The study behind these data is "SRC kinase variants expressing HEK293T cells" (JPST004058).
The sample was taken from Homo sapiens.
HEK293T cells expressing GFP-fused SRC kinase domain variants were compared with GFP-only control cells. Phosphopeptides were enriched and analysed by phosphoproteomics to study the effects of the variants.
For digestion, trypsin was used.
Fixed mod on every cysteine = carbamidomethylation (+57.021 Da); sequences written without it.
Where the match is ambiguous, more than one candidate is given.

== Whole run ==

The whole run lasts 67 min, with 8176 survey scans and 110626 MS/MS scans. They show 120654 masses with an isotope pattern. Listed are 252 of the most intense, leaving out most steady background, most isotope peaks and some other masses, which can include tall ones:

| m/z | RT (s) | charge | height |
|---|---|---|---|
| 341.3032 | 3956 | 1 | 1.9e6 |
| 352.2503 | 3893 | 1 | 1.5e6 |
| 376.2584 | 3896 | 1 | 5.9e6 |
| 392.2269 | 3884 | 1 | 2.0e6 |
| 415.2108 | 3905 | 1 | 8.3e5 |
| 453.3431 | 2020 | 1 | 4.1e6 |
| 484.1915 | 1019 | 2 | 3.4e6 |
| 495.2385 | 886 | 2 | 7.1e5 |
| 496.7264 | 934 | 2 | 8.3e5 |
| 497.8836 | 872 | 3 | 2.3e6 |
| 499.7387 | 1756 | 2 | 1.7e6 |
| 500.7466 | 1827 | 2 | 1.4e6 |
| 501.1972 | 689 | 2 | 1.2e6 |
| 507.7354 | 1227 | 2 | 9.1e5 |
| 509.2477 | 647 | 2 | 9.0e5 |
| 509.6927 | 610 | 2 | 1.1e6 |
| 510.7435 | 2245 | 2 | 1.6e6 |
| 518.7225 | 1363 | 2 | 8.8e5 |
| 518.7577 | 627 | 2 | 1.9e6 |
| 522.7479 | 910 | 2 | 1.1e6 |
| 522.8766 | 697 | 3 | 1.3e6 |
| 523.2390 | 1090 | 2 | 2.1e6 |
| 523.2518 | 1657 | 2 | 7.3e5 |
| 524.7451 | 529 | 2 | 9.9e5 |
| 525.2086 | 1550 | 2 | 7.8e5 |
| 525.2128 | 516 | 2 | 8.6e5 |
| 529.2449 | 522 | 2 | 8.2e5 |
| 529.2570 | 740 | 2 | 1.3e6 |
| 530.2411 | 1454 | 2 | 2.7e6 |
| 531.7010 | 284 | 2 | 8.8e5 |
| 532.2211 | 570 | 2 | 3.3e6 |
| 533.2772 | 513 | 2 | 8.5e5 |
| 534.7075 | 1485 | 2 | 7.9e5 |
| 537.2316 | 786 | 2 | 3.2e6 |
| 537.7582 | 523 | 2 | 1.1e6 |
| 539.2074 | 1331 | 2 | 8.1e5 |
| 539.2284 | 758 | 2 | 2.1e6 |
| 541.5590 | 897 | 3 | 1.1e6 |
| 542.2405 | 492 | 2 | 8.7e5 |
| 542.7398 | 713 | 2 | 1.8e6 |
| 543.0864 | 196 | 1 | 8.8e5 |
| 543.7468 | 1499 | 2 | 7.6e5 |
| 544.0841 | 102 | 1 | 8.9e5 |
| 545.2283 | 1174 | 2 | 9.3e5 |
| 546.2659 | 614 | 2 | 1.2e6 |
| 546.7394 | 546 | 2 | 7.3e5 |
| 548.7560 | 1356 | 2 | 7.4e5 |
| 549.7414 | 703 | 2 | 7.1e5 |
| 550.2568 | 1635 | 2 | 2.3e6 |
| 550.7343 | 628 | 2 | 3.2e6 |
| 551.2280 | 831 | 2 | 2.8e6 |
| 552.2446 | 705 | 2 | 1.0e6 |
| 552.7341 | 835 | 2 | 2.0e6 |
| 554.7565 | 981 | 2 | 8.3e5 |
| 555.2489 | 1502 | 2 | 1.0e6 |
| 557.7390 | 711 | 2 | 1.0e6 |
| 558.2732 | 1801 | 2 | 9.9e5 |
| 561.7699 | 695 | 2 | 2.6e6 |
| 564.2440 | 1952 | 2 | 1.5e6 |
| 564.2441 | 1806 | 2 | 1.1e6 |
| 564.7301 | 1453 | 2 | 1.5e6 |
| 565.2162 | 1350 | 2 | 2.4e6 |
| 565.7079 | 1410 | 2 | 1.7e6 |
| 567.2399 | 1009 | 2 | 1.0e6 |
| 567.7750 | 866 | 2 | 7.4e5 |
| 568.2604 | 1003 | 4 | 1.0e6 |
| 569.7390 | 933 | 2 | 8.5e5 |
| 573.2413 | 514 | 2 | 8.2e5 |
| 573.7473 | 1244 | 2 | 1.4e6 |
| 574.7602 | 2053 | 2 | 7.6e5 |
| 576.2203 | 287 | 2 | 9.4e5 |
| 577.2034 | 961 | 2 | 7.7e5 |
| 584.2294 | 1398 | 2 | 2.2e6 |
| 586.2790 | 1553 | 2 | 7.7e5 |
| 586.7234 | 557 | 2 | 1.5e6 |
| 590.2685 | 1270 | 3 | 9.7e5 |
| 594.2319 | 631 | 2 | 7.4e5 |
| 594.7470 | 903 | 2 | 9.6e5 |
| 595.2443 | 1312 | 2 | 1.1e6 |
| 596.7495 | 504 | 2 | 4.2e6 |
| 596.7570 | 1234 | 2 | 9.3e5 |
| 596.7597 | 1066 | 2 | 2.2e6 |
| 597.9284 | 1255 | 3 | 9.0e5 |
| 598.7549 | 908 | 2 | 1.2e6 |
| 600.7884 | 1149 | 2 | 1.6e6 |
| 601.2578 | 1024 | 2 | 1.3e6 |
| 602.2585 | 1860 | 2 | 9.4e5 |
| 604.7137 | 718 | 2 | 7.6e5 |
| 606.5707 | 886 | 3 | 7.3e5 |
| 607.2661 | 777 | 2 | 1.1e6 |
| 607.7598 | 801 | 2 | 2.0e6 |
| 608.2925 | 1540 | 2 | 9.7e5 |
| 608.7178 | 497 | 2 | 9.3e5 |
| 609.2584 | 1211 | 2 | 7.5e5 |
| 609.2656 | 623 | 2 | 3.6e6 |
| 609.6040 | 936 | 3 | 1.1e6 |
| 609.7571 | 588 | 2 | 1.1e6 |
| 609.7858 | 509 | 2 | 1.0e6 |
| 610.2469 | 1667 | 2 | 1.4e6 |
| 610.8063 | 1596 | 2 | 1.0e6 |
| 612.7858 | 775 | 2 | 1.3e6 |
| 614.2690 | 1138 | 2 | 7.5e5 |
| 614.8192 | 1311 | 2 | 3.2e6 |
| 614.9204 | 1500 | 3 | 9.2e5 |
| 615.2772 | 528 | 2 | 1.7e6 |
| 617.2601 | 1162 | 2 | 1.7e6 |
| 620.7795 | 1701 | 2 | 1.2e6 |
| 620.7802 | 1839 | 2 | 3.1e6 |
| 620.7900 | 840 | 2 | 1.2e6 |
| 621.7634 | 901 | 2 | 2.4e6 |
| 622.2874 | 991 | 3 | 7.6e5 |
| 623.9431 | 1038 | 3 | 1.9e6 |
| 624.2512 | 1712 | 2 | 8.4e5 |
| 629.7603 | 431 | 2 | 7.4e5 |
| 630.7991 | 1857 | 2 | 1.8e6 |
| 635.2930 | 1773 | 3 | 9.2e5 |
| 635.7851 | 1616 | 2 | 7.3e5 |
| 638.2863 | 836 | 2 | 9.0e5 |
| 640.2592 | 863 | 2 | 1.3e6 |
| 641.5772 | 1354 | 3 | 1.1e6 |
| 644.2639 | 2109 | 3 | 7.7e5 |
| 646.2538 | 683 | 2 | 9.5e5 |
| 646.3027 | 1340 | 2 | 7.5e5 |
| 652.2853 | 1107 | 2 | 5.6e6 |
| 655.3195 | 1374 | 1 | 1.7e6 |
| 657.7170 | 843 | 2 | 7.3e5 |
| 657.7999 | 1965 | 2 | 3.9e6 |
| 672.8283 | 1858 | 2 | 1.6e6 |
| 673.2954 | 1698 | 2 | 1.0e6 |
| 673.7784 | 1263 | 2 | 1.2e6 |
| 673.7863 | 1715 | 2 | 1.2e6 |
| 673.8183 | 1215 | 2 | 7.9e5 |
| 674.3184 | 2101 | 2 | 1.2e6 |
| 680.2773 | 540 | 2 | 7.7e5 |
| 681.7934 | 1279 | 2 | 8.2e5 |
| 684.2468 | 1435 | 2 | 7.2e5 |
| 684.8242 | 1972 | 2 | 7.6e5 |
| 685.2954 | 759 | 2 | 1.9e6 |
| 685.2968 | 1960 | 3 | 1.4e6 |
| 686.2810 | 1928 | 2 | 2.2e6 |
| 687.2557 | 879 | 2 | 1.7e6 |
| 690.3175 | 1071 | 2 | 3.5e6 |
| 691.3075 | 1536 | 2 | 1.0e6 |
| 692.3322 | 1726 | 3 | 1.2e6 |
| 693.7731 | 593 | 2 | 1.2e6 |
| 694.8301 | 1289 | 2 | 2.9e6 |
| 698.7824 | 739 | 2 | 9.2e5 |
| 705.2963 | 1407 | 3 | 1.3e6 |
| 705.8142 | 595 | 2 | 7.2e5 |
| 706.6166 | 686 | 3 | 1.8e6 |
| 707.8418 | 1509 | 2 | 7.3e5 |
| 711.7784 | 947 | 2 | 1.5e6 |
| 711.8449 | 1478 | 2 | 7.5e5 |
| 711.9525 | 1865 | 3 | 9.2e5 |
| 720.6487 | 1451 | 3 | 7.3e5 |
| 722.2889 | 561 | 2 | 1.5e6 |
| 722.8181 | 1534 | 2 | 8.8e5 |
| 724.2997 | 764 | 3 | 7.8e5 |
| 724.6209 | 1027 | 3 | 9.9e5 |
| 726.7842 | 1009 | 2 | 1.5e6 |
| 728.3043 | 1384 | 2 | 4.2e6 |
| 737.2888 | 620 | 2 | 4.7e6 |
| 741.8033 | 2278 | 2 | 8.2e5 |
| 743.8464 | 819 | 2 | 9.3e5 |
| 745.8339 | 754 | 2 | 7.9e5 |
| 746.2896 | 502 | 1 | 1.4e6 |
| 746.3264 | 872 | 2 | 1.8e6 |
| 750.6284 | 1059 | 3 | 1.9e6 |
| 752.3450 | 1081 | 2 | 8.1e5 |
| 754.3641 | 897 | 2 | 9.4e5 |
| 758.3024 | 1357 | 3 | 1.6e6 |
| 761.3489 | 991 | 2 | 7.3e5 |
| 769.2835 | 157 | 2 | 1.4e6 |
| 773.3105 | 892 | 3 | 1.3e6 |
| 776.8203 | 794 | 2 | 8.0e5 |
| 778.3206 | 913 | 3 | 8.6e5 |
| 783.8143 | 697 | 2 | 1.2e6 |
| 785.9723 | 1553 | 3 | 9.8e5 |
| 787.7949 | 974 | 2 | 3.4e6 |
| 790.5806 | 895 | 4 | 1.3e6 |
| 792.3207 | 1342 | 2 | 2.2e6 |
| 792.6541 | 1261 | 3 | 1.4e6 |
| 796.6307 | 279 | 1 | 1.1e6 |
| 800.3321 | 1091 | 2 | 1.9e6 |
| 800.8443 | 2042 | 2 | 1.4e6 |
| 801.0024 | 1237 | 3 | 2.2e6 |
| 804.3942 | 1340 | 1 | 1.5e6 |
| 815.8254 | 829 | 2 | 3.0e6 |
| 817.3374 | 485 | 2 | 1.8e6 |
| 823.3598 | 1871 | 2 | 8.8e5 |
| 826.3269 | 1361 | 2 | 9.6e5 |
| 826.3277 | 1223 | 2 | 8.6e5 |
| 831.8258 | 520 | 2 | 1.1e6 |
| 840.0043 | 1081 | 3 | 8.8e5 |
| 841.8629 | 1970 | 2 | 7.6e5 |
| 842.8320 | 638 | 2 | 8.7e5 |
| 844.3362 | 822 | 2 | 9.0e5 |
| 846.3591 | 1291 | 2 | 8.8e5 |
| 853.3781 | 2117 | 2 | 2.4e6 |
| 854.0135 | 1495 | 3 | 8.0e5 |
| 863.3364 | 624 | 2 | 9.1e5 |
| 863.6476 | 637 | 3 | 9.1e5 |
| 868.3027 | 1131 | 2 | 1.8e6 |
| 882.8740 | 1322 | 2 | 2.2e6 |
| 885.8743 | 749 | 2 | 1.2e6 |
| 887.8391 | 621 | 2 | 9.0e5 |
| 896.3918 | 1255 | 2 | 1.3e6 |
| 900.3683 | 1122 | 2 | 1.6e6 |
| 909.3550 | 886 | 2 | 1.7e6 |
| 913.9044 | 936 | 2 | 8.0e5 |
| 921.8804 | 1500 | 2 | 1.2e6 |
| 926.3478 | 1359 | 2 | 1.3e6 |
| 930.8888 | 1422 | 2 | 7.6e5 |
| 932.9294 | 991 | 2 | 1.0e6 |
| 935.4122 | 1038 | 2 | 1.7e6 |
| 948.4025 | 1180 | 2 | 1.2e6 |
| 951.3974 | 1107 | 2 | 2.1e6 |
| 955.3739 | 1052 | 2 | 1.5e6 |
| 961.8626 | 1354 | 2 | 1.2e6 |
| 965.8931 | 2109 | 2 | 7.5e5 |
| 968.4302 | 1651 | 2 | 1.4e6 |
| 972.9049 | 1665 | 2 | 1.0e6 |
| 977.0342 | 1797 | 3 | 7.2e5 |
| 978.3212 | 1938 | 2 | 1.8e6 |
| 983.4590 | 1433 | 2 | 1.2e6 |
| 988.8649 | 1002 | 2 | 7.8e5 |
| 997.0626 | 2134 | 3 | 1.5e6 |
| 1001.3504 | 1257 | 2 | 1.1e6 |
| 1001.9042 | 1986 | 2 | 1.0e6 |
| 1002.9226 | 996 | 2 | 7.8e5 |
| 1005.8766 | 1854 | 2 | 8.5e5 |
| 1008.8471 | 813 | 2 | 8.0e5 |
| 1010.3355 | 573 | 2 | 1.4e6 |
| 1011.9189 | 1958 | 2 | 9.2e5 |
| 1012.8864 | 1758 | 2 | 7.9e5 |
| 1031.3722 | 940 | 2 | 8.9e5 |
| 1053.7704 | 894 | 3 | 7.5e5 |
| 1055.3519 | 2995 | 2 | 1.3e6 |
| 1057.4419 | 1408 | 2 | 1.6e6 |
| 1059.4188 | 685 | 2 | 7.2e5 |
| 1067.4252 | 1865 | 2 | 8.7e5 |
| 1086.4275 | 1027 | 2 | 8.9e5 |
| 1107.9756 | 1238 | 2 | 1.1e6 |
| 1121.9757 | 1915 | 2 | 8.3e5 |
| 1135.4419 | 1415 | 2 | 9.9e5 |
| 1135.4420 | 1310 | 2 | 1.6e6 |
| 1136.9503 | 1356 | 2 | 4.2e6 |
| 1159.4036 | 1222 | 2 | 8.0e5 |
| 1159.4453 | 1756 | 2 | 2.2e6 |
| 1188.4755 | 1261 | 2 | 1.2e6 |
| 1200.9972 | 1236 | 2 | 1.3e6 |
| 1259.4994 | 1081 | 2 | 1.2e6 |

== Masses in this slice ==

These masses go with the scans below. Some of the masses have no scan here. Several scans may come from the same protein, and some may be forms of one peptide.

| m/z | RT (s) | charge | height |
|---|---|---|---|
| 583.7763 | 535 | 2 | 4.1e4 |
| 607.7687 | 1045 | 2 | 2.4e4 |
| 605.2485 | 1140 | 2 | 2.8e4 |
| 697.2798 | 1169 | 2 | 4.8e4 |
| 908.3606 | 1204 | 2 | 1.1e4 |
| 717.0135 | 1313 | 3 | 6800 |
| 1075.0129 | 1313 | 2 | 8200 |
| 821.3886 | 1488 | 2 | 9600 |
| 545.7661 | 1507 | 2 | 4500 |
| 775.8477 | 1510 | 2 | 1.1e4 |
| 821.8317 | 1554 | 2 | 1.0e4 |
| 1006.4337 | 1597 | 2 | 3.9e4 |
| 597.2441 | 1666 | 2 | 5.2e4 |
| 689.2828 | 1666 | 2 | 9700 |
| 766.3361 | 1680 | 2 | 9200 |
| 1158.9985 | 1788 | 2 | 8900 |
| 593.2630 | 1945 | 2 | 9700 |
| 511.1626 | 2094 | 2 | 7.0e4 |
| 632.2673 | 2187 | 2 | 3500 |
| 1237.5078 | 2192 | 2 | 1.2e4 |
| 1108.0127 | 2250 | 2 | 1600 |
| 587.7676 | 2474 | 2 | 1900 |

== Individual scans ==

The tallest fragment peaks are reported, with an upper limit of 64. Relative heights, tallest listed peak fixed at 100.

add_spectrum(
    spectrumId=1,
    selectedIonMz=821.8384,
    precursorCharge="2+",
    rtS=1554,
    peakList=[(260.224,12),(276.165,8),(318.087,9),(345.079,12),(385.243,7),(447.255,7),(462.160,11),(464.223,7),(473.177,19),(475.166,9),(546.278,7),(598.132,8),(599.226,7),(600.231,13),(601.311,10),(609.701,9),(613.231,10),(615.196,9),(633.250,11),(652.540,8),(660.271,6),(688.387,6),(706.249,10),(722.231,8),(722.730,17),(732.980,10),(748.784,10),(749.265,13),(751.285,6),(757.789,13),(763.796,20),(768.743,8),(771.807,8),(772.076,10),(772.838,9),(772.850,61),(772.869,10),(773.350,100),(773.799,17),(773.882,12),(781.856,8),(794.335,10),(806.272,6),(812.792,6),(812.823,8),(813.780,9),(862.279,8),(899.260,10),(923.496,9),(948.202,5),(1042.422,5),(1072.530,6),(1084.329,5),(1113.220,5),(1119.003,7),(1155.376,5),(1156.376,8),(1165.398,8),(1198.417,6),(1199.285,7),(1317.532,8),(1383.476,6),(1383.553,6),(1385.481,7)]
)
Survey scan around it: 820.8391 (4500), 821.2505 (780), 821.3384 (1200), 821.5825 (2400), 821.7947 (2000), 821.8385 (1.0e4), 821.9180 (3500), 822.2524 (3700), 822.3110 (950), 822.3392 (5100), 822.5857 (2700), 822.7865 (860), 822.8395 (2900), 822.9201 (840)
Call: TY[Phospho]KGS[Phospho]EEELADIK
Confidence: 98%
Other candidates: -
Protein: DnaJ homolog subfamily C member 9 (DNAJC9, Q8WXX5)
Explained peaks:
688.387 y6
473.177 b3
1084.329 b8
1383.476 b11
748.784 b12^2+
599.226 b5-98
772.850 precursor-98^2+
812.823 precursor-18^2+
773.350 precursor-98^2+ iso1

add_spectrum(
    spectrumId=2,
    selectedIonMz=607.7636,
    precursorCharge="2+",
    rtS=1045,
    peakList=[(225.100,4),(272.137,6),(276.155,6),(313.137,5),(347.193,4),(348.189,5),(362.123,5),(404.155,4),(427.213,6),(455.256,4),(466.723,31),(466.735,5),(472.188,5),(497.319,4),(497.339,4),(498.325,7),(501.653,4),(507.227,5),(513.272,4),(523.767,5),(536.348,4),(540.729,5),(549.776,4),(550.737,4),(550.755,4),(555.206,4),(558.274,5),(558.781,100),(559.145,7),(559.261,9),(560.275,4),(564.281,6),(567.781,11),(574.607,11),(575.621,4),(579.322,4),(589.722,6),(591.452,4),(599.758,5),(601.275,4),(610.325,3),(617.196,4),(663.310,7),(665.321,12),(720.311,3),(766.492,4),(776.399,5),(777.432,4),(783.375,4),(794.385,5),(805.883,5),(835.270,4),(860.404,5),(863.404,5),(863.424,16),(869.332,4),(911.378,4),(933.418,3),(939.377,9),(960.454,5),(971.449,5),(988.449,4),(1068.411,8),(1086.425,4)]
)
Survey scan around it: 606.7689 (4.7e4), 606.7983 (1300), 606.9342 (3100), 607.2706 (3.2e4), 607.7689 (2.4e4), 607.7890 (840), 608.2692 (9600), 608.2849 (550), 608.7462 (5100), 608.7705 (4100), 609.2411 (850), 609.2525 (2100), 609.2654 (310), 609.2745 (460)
Call: RDS[Phospho]IGVCAEK
Confidence: 99%
Other candidates: -
Protein: Cytokine receptor-like factor 3 (CRLF3, Q8IUI8)
Explained peaks:
276.155 y2
347.193 y3
507.227 y4
663.310 y6
776.399 y7
272.137 b2
939.377 b8
1068.411 b9
960.454 y9-98
610.325 b6-98
911.378 a8
558.781 precursor-98^2+

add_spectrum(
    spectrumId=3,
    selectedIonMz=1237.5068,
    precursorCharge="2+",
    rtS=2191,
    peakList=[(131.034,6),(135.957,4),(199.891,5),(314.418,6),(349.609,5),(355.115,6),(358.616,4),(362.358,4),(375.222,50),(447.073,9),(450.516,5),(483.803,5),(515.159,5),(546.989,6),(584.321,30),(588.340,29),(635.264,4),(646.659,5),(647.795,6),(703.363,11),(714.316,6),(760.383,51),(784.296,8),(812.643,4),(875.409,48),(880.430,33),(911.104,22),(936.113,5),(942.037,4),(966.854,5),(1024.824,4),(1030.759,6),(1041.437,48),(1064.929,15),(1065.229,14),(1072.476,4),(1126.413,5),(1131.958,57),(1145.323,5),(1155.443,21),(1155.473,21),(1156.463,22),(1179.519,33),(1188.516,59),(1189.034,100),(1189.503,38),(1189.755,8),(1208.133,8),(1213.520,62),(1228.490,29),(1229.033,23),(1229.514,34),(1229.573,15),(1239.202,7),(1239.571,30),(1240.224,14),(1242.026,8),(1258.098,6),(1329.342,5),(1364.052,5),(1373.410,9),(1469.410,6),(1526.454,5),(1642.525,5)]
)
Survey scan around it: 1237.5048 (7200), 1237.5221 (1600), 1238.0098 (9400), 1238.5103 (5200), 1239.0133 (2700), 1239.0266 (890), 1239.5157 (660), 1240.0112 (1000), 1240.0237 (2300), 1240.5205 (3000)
Call: NPY[Phospho]LLSEEEDDDVDGDVNVEK
Confidence: 85%
Other candidates: NPYLLS[Phospho]EEEDDDVDGDVNVEK, 5%
Same sequence; the site is what is uncertain.
Protein: Ribosome quality control complex subunit NEMF (NEMF, O60524)
Explained peaks for the leading candidate:
375.222 y3
588.340 y5
703.363 y6
760.383 y7
875.409 y8
1131.958 y19^2+
1155.473 b9
1072.476 y10-17
1188.516 precursor-98^2+
1228.490 precursor-18^2+

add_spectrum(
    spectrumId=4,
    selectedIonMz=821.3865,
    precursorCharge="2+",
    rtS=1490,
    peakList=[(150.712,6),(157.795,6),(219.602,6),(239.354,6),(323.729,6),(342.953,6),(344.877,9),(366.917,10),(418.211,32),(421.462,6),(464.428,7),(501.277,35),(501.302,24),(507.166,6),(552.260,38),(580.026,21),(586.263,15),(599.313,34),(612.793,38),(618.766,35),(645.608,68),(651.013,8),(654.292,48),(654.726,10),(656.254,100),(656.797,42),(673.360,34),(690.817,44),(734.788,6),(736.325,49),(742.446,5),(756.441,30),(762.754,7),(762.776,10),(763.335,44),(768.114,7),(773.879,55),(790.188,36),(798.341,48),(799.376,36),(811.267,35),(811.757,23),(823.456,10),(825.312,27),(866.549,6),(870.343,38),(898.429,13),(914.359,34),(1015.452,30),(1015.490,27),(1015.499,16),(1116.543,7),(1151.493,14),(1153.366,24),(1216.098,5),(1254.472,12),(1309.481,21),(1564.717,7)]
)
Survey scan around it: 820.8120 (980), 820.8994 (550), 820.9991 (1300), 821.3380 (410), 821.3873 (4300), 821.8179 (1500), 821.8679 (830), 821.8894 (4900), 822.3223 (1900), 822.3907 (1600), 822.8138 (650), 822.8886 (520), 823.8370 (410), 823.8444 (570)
Call: AVDNQVY[Phospho]VATASPAR
Confidence: 90%
Other candidates: -
Protein: Omega-amidase NIT2 (NIT2, Q9NQR4)
Explained peaks:
501.277 y5
673.360 y7
1015.452 y9
736.325 y13^2+
870.343 b7
612.793 y11-18^2+

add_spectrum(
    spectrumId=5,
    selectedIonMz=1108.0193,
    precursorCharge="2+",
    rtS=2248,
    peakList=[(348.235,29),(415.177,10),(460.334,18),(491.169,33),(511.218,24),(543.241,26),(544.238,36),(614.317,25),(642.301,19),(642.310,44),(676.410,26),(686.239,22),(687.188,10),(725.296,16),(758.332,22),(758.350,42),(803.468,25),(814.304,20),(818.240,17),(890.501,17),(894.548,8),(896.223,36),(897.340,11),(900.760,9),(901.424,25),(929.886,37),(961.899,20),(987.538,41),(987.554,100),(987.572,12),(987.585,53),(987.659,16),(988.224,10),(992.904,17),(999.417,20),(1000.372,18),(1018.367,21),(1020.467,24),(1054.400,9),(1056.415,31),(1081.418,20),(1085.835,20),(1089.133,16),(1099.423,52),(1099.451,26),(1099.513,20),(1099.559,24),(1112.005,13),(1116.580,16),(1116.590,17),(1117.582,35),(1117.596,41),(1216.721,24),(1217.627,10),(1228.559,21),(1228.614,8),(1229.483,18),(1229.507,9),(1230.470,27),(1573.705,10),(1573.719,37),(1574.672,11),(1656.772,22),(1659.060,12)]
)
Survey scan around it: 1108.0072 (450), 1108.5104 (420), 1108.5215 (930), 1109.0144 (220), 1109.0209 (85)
Call: DDIAQVDY[Phospho]VEPSQNTISLK
Confidence: 90%
Other candidates: -
Protein: Transcription elongation factor SPT5 (SUPT5H, O00267)
Explained peaks:
803.468 y7
890.501 y8
987.554 y9
1116.590 y10
1573.719 y13
415.177 b4
543.241 b5
642.310 b6
1000.372 b8
1099.423 b9
1099.559 y10-17
1081.418 b9-18
614.317 a6
1099.513 precursor-17^2+

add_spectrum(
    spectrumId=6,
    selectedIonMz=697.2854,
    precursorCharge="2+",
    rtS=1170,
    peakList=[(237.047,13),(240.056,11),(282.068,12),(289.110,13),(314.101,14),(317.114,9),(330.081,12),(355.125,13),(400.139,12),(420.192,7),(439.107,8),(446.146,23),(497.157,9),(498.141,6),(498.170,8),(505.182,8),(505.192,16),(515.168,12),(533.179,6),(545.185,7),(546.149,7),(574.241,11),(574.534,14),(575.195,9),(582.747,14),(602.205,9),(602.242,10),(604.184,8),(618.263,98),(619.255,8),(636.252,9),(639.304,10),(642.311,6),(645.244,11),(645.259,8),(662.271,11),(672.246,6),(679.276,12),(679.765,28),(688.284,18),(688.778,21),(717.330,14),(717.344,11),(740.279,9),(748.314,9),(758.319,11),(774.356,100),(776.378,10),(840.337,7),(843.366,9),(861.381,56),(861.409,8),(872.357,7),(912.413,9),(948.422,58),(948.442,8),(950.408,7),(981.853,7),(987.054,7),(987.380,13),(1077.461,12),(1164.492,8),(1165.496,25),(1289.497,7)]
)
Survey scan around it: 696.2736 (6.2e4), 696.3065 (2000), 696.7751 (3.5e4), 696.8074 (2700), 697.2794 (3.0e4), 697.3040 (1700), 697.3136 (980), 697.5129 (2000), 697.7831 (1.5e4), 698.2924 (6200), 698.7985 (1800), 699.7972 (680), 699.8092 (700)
Call: NDSESSGVLY[Phospho]SR
Confidence: 99%
Other candidates: -
Protein: Cytokine receptor-like factor 3 (CRLF3, Q8IUI8)
Explained peaks:
505.182 y3
618.263 y4
717.330 y5
774.356 y6
861.381 y7
948.422 y8
1077.461 y9
1164.492 y10
582.747 y10^2+
317.114 b3
446.146 b4
533.179 b5
843.366 y7-18
574.241 y10-17^2+
515.168 b5-18
602.205 b6-18
872.357 b9-17
289.110 a3
505.192 a5
688.284 precursor-18^2+
688.778 precursor-17^2+

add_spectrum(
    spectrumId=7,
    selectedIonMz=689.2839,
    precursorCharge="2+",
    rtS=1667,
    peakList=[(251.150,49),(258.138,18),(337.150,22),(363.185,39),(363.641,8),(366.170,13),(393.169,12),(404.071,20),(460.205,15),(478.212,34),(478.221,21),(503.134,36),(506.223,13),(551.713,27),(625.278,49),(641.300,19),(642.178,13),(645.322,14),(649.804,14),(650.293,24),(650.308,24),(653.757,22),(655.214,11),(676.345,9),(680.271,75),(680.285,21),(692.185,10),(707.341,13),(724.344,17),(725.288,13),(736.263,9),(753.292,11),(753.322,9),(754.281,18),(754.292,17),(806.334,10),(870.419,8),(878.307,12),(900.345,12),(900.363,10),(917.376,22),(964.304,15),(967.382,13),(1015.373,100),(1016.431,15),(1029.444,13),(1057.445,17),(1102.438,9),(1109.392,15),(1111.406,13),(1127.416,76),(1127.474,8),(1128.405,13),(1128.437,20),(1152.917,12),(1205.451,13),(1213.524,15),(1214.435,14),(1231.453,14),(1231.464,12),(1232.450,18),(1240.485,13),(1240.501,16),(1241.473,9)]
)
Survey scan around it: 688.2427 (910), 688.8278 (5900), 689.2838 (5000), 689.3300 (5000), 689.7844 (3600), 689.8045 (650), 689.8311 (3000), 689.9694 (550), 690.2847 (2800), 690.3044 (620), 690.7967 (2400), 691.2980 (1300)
Call: HLCY[Phospho]VFDSEK
Confidence: 99%
Other candidates: -
Protein: PTB domain-containing engulfment adapter protein 1 (GULP1, Q9UBP9)
Explained peaks:
363.185 y3
478.212 y4
625.278 y5
724.344 y6
967.382 y7
1127.416 y8
1240.501 y9
251.150 b2
753.292 b5
900.345 b6
1015.373 b7
551.713 b8^2+
1231.453 b9
460.205 y4-18
1109.392 y8-18
393.169 b3-18
725.288 a5
680.271 precursor-18^2+
503.134 int(CY[Phospho]V)
1232.450 b9 iso1

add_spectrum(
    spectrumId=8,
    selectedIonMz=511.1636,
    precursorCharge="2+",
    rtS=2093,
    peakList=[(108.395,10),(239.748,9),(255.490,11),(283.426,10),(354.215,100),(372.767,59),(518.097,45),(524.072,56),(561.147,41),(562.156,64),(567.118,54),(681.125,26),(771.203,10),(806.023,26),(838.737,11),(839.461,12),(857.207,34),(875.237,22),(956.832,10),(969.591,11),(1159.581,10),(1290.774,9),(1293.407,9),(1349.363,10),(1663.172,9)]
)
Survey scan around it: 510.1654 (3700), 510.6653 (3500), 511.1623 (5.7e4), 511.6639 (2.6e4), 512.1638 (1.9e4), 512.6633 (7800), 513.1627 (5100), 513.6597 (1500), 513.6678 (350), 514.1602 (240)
Call: unknown

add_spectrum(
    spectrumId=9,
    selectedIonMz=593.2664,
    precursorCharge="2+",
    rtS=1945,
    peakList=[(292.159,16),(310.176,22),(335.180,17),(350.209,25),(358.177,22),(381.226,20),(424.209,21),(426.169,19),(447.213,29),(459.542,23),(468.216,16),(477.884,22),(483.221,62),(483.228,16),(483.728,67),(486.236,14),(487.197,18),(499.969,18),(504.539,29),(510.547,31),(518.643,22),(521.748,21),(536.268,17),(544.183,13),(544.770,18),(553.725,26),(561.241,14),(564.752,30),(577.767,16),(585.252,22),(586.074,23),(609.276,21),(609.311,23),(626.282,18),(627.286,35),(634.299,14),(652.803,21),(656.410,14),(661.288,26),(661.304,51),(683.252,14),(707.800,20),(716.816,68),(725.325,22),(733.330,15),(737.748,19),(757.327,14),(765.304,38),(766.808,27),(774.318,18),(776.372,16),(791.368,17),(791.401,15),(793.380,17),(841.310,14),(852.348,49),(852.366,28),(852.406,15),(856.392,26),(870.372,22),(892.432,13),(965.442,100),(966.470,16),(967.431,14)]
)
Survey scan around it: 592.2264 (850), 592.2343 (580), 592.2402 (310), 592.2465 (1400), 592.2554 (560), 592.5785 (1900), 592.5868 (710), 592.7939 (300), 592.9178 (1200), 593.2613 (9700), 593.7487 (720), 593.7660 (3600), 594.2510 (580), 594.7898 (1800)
Call: GYIY[Phospho]VEAYK
Confidence: 90%
Other candidates: -
Protein: Transcription elongation factor SPT5 (SUPT5H, O00267)
Explained peaks:
310.176 y2
852.348 y6
965.442 y7
483.221 y7^2+
564.752 y8^2+

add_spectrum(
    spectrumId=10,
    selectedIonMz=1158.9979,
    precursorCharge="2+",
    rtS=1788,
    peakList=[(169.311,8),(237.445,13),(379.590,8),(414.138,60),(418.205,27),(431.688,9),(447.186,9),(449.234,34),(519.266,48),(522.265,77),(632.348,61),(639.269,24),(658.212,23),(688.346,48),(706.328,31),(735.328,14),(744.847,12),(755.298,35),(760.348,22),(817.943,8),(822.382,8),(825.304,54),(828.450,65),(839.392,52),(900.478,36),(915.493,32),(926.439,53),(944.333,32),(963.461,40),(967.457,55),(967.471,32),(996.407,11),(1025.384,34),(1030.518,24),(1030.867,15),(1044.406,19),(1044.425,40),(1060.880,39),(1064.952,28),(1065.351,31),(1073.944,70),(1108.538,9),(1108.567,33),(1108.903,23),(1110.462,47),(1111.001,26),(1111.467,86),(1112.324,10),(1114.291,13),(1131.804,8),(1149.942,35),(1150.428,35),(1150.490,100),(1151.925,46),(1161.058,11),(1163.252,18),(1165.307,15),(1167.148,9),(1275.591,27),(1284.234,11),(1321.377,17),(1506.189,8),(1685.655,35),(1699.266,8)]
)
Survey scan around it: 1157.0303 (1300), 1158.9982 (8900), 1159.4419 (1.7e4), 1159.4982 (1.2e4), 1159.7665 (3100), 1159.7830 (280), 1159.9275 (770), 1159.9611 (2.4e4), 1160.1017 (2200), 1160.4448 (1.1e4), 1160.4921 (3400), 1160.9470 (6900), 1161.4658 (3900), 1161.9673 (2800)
Call: AVY[Phospho]DEQGTVDEDSPVLTQDR
Confidence: 90%
Other candidates: -
Protein: DnaJ homolog subfamily C member 9 (DNAJC9, Q8WXX5)
Explained peaks:
418.205 y3
632.348 y5
828.450 y7
915.493 y8
1030.518 y9
1073.944 y18^2+
414.138 b3
658.212 b5
944.333 b8
1685.655 b15
1064.952 y18-18^2+
1025.384 b9-18
1150.490 precursor-17^2+

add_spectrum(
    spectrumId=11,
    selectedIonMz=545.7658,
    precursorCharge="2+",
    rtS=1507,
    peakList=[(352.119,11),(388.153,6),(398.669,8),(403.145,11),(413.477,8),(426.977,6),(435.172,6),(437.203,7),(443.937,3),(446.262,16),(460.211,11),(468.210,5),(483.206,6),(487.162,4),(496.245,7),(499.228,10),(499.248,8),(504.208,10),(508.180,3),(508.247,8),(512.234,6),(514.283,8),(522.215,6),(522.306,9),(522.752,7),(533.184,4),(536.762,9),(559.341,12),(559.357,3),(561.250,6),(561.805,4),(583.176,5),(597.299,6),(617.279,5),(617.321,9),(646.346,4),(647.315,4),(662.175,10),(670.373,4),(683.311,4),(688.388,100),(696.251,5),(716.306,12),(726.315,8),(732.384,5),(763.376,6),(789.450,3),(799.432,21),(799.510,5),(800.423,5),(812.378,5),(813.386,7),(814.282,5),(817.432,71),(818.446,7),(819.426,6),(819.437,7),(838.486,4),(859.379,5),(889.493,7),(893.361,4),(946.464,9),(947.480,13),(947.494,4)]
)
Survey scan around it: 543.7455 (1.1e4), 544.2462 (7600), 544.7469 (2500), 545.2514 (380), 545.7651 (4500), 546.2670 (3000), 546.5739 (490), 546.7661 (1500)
Call: GSEEELADIK
Confidence: 99%
Other candidates: -
Protein: DnaJ homolog subfamily C member 9 (DNAJC9, Q8WXX5)
Explained peaks:
446.262 y4
559.341 y5
688.388 y6
817.432 y7
946.464 y8
403.145 b4
716.306 b7
670.373 y6-18
799.432 y7-18
508.247 y9-18^2+
536.762 precursor-18^2+

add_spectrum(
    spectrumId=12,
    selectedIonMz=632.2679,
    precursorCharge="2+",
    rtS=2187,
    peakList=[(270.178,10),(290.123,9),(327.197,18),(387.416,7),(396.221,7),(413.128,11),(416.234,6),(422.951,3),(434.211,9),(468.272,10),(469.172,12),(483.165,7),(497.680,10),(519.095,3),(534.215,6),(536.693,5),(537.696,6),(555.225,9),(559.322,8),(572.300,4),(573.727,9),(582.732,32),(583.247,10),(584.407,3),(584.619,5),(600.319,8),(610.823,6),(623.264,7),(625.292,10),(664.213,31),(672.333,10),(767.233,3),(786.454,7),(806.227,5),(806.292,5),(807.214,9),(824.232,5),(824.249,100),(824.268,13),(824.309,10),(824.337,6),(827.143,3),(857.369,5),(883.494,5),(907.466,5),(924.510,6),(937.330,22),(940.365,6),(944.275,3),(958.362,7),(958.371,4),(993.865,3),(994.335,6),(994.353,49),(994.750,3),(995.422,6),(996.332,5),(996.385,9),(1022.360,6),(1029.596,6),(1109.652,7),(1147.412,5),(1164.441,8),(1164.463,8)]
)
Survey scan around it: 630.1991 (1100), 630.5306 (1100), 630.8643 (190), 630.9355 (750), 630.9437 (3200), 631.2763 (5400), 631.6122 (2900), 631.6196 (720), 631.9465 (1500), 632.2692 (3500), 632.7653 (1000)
Call: VGLGICY[Phospho]DMR
Confidence: 99%
Other candidates: -
Protein: Omega-amidase NIT2 (NIT2, Q9NQR4)
Explained peaks:
664.213 y4
824.249 y5
937.330 y6
469.172 y6^2+
994.353 y7
497.680 y7^2+
1164.463 y9
582.732 y9^2+
270.178 b3
327.197 b4
600.319 b6
958.371 b8
806.227 y5-18
807.214 y5-17
1147.412 y9-17
573.727 y9-18^2+
940.365 b8-18
623.264 precursor-18^2+
519.095 int(CY[Phospho]D)

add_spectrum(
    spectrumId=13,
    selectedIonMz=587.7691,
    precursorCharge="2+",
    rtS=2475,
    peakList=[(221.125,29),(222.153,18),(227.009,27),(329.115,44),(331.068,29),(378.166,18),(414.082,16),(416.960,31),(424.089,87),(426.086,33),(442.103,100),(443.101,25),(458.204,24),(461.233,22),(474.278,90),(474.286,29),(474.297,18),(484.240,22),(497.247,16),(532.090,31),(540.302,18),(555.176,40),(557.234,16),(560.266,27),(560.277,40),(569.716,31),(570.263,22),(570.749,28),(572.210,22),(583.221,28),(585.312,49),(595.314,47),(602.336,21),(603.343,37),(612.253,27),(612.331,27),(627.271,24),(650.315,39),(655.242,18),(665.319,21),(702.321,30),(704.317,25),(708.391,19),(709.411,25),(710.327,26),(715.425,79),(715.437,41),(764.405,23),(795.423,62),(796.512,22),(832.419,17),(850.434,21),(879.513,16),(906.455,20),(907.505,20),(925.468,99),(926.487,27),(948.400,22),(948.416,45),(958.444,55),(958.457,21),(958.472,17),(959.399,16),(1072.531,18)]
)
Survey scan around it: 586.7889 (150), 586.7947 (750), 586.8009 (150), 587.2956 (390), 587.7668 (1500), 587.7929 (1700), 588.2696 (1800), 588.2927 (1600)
Call: ESY[Phospho]LQWLR
Confidence: 95%
Other candidates: -
Protein: OTU domain-containing protein 5 (OTUD5, Q96G74)
Explained peaks:
474.286 y3
602.336 y4
715.425 y5
958.457 y6
585.312 y4-17
442.103 b3-18
555.176 b4-18

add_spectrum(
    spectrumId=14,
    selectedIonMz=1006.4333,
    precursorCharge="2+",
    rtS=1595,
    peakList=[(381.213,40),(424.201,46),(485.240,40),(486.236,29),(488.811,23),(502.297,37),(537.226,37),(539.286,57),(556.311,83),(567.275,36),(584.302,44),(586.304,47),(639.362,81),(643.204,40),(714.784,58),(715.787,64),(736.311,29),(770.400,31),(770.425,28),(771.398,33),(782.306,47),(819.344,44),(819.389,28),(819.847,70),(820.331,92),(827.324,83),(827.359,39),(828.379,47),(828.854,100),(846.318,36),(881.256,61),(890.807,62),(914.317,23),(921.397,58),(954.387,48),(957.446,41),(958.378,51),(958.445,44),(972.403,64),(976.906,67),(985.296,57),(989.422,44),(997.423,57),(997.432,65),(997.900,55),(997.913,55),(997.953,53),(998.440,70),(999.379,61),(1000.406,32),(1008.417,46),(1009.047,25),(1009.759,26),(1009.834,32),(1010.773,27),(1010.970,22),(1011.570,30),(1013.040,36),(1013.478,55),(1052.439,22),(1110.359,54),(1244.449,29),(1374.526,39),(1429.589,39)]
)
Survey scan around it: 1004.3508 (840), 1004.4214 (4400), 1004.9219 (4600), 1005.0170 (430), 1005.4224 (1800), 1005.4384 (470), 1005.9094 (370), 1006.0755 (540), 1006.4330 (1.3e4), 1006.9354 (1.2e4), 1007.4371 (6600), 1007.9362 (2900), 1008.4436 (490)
Call: AVADQVY[Phospho]GDQDMHEVVR
Confidence: 99%
Other candidates: -
Protein: OTU domain-containing protein 5 (OTUD5, Q96G74)
Explained peaks:
502.297 y4
639.362 y5
770.400 y6
1013.478 y8
714.784 y11^2+
921.397 y15^2+
485.240 b5
584.302 b6
827.324 b7
999.379 b9
819.344 y13-18^2+
819.847 y13-17^2+
567.275 b6-17
556.311 a6
957.446 precursor-98^2+
997.423 precursor-18^2+
997.913 precursor-17^2+

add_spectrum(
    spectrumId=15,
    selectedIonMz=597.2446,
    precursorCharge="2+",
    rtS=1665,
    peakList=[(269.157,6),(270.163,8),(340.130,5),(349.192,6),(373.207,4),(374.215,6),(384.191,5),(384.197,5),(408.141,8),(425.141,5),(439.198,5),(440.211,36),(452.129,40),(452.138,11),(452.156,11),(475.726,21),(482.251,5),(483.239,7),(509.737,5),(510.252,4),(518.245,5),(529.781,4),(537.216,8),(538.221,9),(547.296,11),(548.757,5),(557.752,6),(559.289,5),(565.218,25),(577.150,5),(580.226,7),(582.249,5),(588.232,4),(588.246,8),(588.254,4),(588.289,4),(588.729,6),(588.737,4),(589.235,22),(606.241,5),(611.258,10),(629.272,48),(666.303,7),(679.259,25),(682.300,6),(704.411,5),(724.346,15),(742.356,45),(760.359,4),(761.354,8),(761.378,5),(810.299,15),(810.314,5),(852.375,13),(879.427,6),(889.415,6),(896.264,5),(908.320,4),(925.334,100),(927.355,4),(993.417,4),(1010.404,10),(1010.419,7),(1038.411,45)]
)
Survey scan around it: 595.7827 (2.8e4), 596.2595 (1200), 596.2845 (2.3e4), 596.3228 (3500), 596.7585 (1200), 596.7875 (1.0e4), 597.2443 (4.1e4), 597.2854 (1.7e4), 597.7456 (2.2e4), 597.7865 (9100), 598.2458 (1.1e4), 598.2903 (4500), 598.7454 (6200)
Call: Y[Phospho]AHLNMDLH
Confidence: 99%
Other candidates: -
Protein: KH domain-containing, RNA-binding, signal transduction-associated protein 1 (KHDRBS1, Q07666)
Explained peaks:
269.157 y2
384.191 y3
629.272 y5
742.356 y6
879.427 y7
440.211 y7^2+
475.726 y8^2+
452.129 b3
565.218 b4
679.259 b5
340.130 b5^2+
810.299 b6
925.334 b7
1038.411 b8
611.258 y5-18
724.346 y6-18
1010.419 a8
588.232 precursor-18^2+
588.729 precursor-17^2+

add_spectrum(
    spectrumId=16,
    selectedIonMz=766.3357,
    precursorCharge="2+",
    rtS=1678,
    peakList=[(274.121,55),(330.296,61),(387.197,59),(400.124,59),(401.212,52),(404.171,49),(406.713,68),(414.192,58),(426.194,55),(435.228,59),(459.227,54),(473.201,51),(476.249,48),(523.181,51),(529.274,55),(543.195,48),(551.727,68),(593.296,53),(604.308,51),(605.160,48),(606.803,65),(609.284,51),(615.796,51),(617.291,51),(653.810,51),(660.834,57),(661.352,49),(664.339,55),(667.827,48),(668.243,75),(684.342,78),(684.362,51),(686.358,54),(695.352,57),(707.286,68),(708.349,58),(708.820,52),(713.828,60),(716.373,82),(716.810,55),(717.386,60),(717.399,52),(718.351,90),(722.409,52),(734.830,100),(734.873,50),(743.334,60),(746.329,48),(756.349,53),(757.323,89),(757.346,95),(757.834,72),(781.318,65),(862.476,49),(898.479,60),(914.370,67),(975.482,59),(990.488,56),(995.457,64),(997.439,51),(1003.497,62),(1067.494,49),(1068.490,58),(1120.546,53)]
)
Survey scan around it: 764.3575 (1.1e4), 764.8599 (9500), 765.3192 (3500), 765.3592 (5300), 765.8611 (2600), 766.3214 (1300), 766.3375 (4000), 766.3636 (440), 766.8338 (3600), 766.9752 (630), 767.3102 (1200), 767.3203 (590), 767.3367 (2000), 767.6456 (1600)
Call: PYS[Phospho]GGLCLQETAR
Confidence: 50%
Other candidates: -
Protein: Protein FAM53C (FAM53C, Q9NYF3), if the peptide is right
Explained peaks:
476.249 y4
604.308 y5
717.386 y6
990.488 y8
459.227 y4-17
400.124 a3
757.323 precursor-18^2+
757.834 precursor-17^2+

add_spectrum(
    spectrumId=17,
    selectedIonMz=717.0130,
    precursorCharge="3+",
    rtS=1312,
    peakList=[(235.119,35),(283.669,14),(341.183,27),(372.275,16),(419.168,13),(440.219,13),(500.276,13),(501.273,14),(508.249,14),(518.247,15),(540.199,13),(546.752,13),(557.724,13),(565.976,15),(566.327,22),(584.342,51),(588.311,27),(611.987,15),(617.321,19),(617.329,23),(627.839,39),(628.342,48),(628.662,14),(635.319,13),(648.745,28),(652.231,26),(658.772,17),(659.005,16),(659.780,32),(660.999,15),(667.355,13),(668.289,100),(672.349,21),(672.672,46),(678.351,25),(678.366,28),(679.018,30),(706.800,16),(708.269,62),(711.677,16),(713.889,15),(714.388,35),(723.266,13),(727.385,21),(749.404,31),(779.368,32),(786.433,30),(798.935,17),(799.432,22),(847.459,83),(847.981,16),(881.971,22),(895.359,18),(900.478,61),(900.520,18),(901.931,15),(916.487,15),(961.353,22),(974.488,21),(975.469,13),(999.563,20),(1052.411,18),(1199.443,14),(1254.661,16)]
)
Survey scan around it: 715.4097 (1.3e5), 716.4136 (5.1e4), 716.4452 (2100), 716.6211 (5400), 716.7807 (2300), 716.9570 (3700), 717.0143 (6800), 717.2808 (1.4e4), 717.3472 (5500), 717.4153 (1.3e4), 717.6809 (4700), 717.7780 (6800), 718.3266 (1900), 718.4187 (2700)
Call: NSSS[Phospho]PVAATPASVNTTPDKPK
Confidence: 90%
Other candidates: -
Protein: Transcription factor HES-1 (HES1, Q14469)
Explained peaks:
584.342 y5
786.433 y7
900.478 y8
999.563 y9
500.276 y9^2+
1254.661 y12
627.839 y12^2+
678.366 y13^2+
713.889 y14^2+
749.404 y15^2+
798.935 y16^2+
847.459 y17^2+
974.488 y19^2+
652.231 b6
723.266 b7
895.359 b9
566.327 y5-18
283.669 y5-18^2+
881.971 y18-98^2+
341.183 int(PDK)
628.342 y12^2+ iso1
799.432 y16^2+ iso1

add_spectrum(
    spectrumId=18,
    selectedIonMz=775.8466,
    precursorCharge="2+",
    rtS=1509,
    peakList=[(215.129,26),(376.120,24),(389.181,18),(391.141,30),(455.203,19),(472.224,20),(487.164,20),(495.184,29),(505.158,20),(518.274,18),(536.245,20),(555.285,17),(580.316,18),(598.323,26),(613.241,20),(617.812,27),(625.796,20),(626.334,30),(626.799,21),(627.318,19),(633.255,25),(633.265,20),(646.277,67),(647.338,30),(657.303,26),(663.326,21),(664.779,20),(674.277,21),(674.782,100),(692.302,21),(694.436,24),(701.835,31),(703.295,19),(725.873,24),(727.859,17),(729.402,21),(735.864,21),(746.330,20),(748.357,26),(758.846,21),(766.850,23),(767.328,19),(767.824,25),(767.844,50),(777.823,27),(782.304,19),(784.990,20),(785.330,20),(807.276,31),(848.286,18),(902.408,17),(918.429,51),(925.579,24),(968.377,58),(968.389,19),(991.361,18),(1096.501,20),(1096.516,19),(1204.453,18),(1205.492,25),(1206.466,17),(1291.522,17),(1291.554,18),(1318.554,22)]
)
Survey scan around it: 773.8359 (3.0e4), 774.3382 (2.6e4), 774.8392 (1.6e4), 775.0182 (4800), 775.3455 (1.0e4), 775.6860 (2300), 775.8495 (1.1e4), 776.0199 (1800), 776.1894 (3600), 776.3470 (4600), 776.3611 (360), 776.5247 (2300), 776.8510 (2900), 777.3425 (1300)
Call: KMEEDIY[Phospho]TNLSK
Confidence: 98%
Other candidates: -
Protein: Nesprin-2 (SYNE2, Q8WXH0)
Explained peaks:
918.429 y7
1291.554 y10
646.277 y10^2+
389.181 b3
633.255 b5
746.330 b6
495.184 b7^2+
1204.453 b9
703.295 y11-17^2+
766.850 precursor-18^2+
767.328 precursor-17^2+
767.824 precursor-17^2+ iso1

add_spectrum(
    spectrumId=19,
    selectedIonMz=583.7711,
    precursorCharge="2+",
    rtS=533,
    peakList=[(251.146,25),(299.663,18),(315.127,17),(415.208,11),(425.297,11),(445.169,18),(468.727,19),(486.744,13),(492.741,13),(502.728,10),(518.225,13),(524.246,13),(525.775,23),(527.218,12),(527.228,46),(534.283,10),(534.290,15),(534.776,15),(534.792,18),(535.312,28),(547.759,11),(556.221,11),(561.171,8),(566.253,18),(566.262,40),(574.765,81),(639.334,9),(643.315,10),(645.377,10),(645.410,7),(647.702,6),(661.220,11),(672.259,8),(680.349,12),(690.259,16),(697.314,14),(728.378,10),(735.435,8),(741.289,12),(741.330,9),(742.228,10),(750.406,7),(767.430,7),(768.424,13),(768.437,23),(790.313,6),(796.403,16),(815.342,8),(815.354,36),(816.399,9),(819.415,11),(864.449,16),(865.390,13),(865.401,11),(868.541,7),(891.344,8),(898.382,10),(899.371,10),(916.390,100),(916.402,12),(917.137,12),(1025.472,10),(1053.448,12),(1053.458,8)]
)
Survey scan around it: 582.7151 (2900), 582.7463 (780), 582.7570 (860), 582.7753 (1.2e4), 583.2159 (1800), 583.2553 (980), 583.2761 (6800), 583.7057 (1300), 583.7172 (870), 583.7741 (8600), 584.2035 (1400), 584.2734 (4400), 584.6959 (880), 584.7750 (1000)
Call: IHTGDRPY[Phospho]K
Confidence: 75%
Other candidates: -
Protein: Zinc finger protein 384 (ZNF384, Q8TF68) (or a close relative), if the peptide is right
Explained peaks:
815.342 y6
916.390 y7
1053.448 y8
527.228 y8^2+
251.146 b2
524.246 b5
680.349 b6
741.289 y5-17
898.382 y7-18
899.371 y7-17
518.225 y8-18^2+
534.776 precursor-98^2+
574.765 precursor-18^2+

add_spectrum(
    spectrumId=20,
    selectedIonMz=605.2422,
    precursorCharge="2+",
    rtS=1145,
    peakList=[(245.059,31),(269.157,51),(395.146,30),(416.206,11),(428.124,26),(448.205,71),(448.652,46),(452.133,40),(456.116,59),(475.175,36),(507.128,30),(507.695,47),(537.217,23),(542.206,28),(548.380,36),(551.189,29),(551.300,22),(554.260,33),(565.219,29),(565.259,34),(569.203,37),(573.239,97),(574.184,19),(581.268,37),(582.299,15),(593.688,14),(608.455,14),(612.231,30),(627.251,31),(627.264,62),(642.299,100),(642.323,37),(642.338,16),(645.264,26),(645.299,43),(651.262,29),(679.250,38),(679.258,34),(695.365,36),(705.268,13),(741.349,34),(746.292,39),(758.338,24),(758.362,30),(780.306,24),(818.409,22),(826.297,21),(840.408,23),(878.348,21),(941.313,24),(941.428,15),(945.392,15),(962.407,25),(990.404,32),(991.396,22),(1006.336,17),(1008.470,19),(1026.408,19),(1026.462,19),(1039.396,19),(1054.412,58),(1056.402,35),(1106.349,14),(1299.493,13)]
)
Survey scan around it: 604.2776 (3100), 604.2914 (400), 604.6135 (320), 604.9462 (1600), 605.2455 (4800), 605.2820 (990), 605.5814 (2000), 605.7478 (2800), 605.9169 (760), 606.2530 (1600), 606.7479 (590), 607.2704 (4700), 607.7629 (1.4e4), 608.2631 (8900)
Relative to scan 15, the neutral mass is about 16.00 Da heavier. The peaks in common include scan 15's b3, b4, b5 and y2. Shifted by that mass: that scan's b6 to 826.297, b7 to 941.313, b8 to 1054.412, y5 to 645.264, y6 to 758.362.
Call: Y[Phospho]AHLNM[Oxidation]DLH
Confidence: 99%
Other candidates: -
Protein: KH domain-containing, RNA-binding, signal transduction-associated protein 1 (KHDRBS1, Q07666)
Explained peaks:
269.157 y2
645.264 y5
758.362 y6
448.205 y7^2+
452.133 b3
565.219 b4
679.258 b5
826.297 b6
941.313 b7
1054.412 b8
581.268 y5-64
627.251 y5-18
416.206 y7-64^2+
990.404 b8-64
537.217 a4
651.262 a5
1026.408 a8
573.239 precursor-64^2+

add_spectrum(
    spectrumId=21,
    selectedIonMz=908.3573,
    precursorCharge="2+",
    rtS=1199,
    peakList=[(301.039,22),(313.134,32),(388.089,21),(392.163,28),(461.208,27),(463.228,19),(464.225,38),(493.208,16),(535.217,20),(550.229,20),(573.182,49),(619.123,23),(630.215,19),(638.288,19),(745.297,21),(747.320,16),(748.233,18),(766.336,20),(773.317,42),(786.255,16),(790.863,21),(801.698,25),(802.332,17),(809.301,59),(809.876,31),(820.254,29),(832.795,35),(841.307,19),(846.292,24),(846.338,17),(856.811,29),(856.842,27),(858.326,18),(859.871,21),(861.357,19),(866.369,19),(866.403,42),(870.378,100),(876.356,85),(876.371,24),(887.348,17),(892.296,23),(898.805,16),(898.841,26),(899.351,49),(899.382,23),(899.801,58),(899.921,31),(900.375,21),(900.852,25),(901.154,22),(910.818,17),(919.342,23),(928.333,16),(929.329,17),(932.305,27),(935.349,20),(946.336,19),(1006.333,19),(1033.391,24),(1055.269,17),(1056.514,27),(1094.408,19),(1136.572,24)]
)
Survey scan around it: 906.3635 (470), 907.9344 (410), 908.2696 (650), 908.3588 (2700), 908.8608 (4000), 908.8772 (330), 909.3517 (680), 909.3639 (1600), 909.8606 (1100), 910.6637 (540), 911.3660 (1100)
Call: TPMY[Phospho]GSQTPM[Oxidation]YGSGSR
Confidence: 70%
Other candidates: TPMYGS[Phospho]QTPM[Oxidation]YGSGSR, 10%
Same sequence; the site is what is uncertain.
Protein: Transcription elongation factor SPT5 (SUPT5H, O00267)
Explained peaks for the leading candidate:
463.228 y5
773.317 y7
870.378 y8
809.301 y14^2+
573.182 b4
946.336 b8
928.333 b8-18
929.329 b8-17
876.356 precursor-64^2+
899.351 precursor-18^2+
388.089 int(Y[Phospho]GS)

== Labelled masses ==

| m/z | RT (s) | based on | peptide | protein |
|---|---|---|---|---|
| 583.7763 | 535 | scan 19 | IHTGDRPY[Phospho]K (uncertain) | ZNF384 (or a close relative), if the peptide is right |
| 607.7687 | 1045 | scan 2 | RDS[Phospho]IGVCAEK | CRLF3 |
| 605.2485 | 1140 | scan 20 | Y[Phospho]AHLNM[Oxidation]DLH | KHDRBS1 |
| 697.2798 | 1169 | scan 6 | NDSESSGVLY[Phospho]SR | CRLF3 |
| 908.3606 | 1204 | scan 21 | TPMY[Phospho]GSQTPM[Oxidation]YGSGSR (site uncertain) | SUPT5H |
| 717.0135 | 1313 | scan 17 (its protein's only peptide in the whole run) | NSSS[Phospho]PVAATPASVNTTPDKPK | HES1 (rests on one peptide) |
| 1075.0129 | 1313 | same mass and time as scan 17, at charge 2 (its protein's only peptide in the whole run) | NSSS[Phospho]PVAATPASVNTTPDKPK | HES1 (rests on one peptide) |
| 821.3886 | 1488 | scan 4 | AVDNQVY[Phospho]VATASPAR | NIT2 |
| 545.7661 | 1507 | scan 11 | GSEEELADIK | DNAJC9 |
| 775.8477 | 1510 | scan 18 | KMEEDIY[Phospho]TNLSK | SYNE2 |
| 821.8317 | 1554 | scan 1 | TY[Phospho]KGS[Phospho]EEELADIK | DNAJC9 |
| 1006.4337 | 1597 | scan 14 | AVADQVY[Phospho]GDQDMHEVVR | OTUD5 |
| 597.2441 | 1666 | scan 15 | Y[Phospho]AHLNMDLH | KHDRBS1 |
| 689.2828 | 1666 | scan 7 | HLCY[Phospho]VFDSEK | GULP1 |
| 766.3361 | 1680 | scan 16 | PYS[Phospho]GGLCLQETAR (uncertain) | FAM53C, if the peptide is right |
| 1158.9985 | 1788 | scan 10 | AVY[Phospho]DEQGTVDEDSPVLTQDR | DNAJC9 |
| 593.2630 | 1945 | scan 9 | GYIY[Phospho]VEAYK | SUPT5H |
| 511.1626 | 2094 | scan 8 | no label | - |
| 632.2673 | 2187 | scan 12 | VGLGICY[Phospho]DMR | NIT2 |
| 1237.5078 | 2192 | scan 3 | NPY[Phospho]LLSEEEDDDVDGDVNVEK (site uncertain) | NEMF |
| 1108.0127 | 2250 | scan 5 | DDIAQVDY[Phospho]VEPSQNTISLK | SUPT5H |
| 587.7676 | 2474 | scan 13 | ESY[Phospho]LQWLR | OTUD5 |

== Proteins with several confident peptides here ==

- Scans 1, 10 and 11: 3 peptides of DnaJ homolog subfamily C member 9 (DNAJC9, Q8WXX5). These scans cover residues 76-95 and 119-131 of its 260 residues.
- Scans 2 and 6: 2 peptides of Cytokine receptor-like factor 3 (CRLF3, Q8IUI8). These scans cover residues 296-307 and 330-339 of its 442 residues.
- Scans 4 and 12: 2 peptides of Omega-amidase NIT2 (NIT2, Q9NQR4). These scans cover residues 148-157 and 196-210 of its 276 residues.
- Scans 5, 9 and 21: 3 peptides of Transcription elongation factor SPT5 (SUPT5H, O00267). These scans cover residues 223-231, 288-306 and 768-783 of its 1087 residues.
- Scans 13 and 14: 2 peptides of OTU domain-containing protein 5 (OTUD5, Q96G74). These scans cover residues 228-244 and 405-412 of its 571 residues.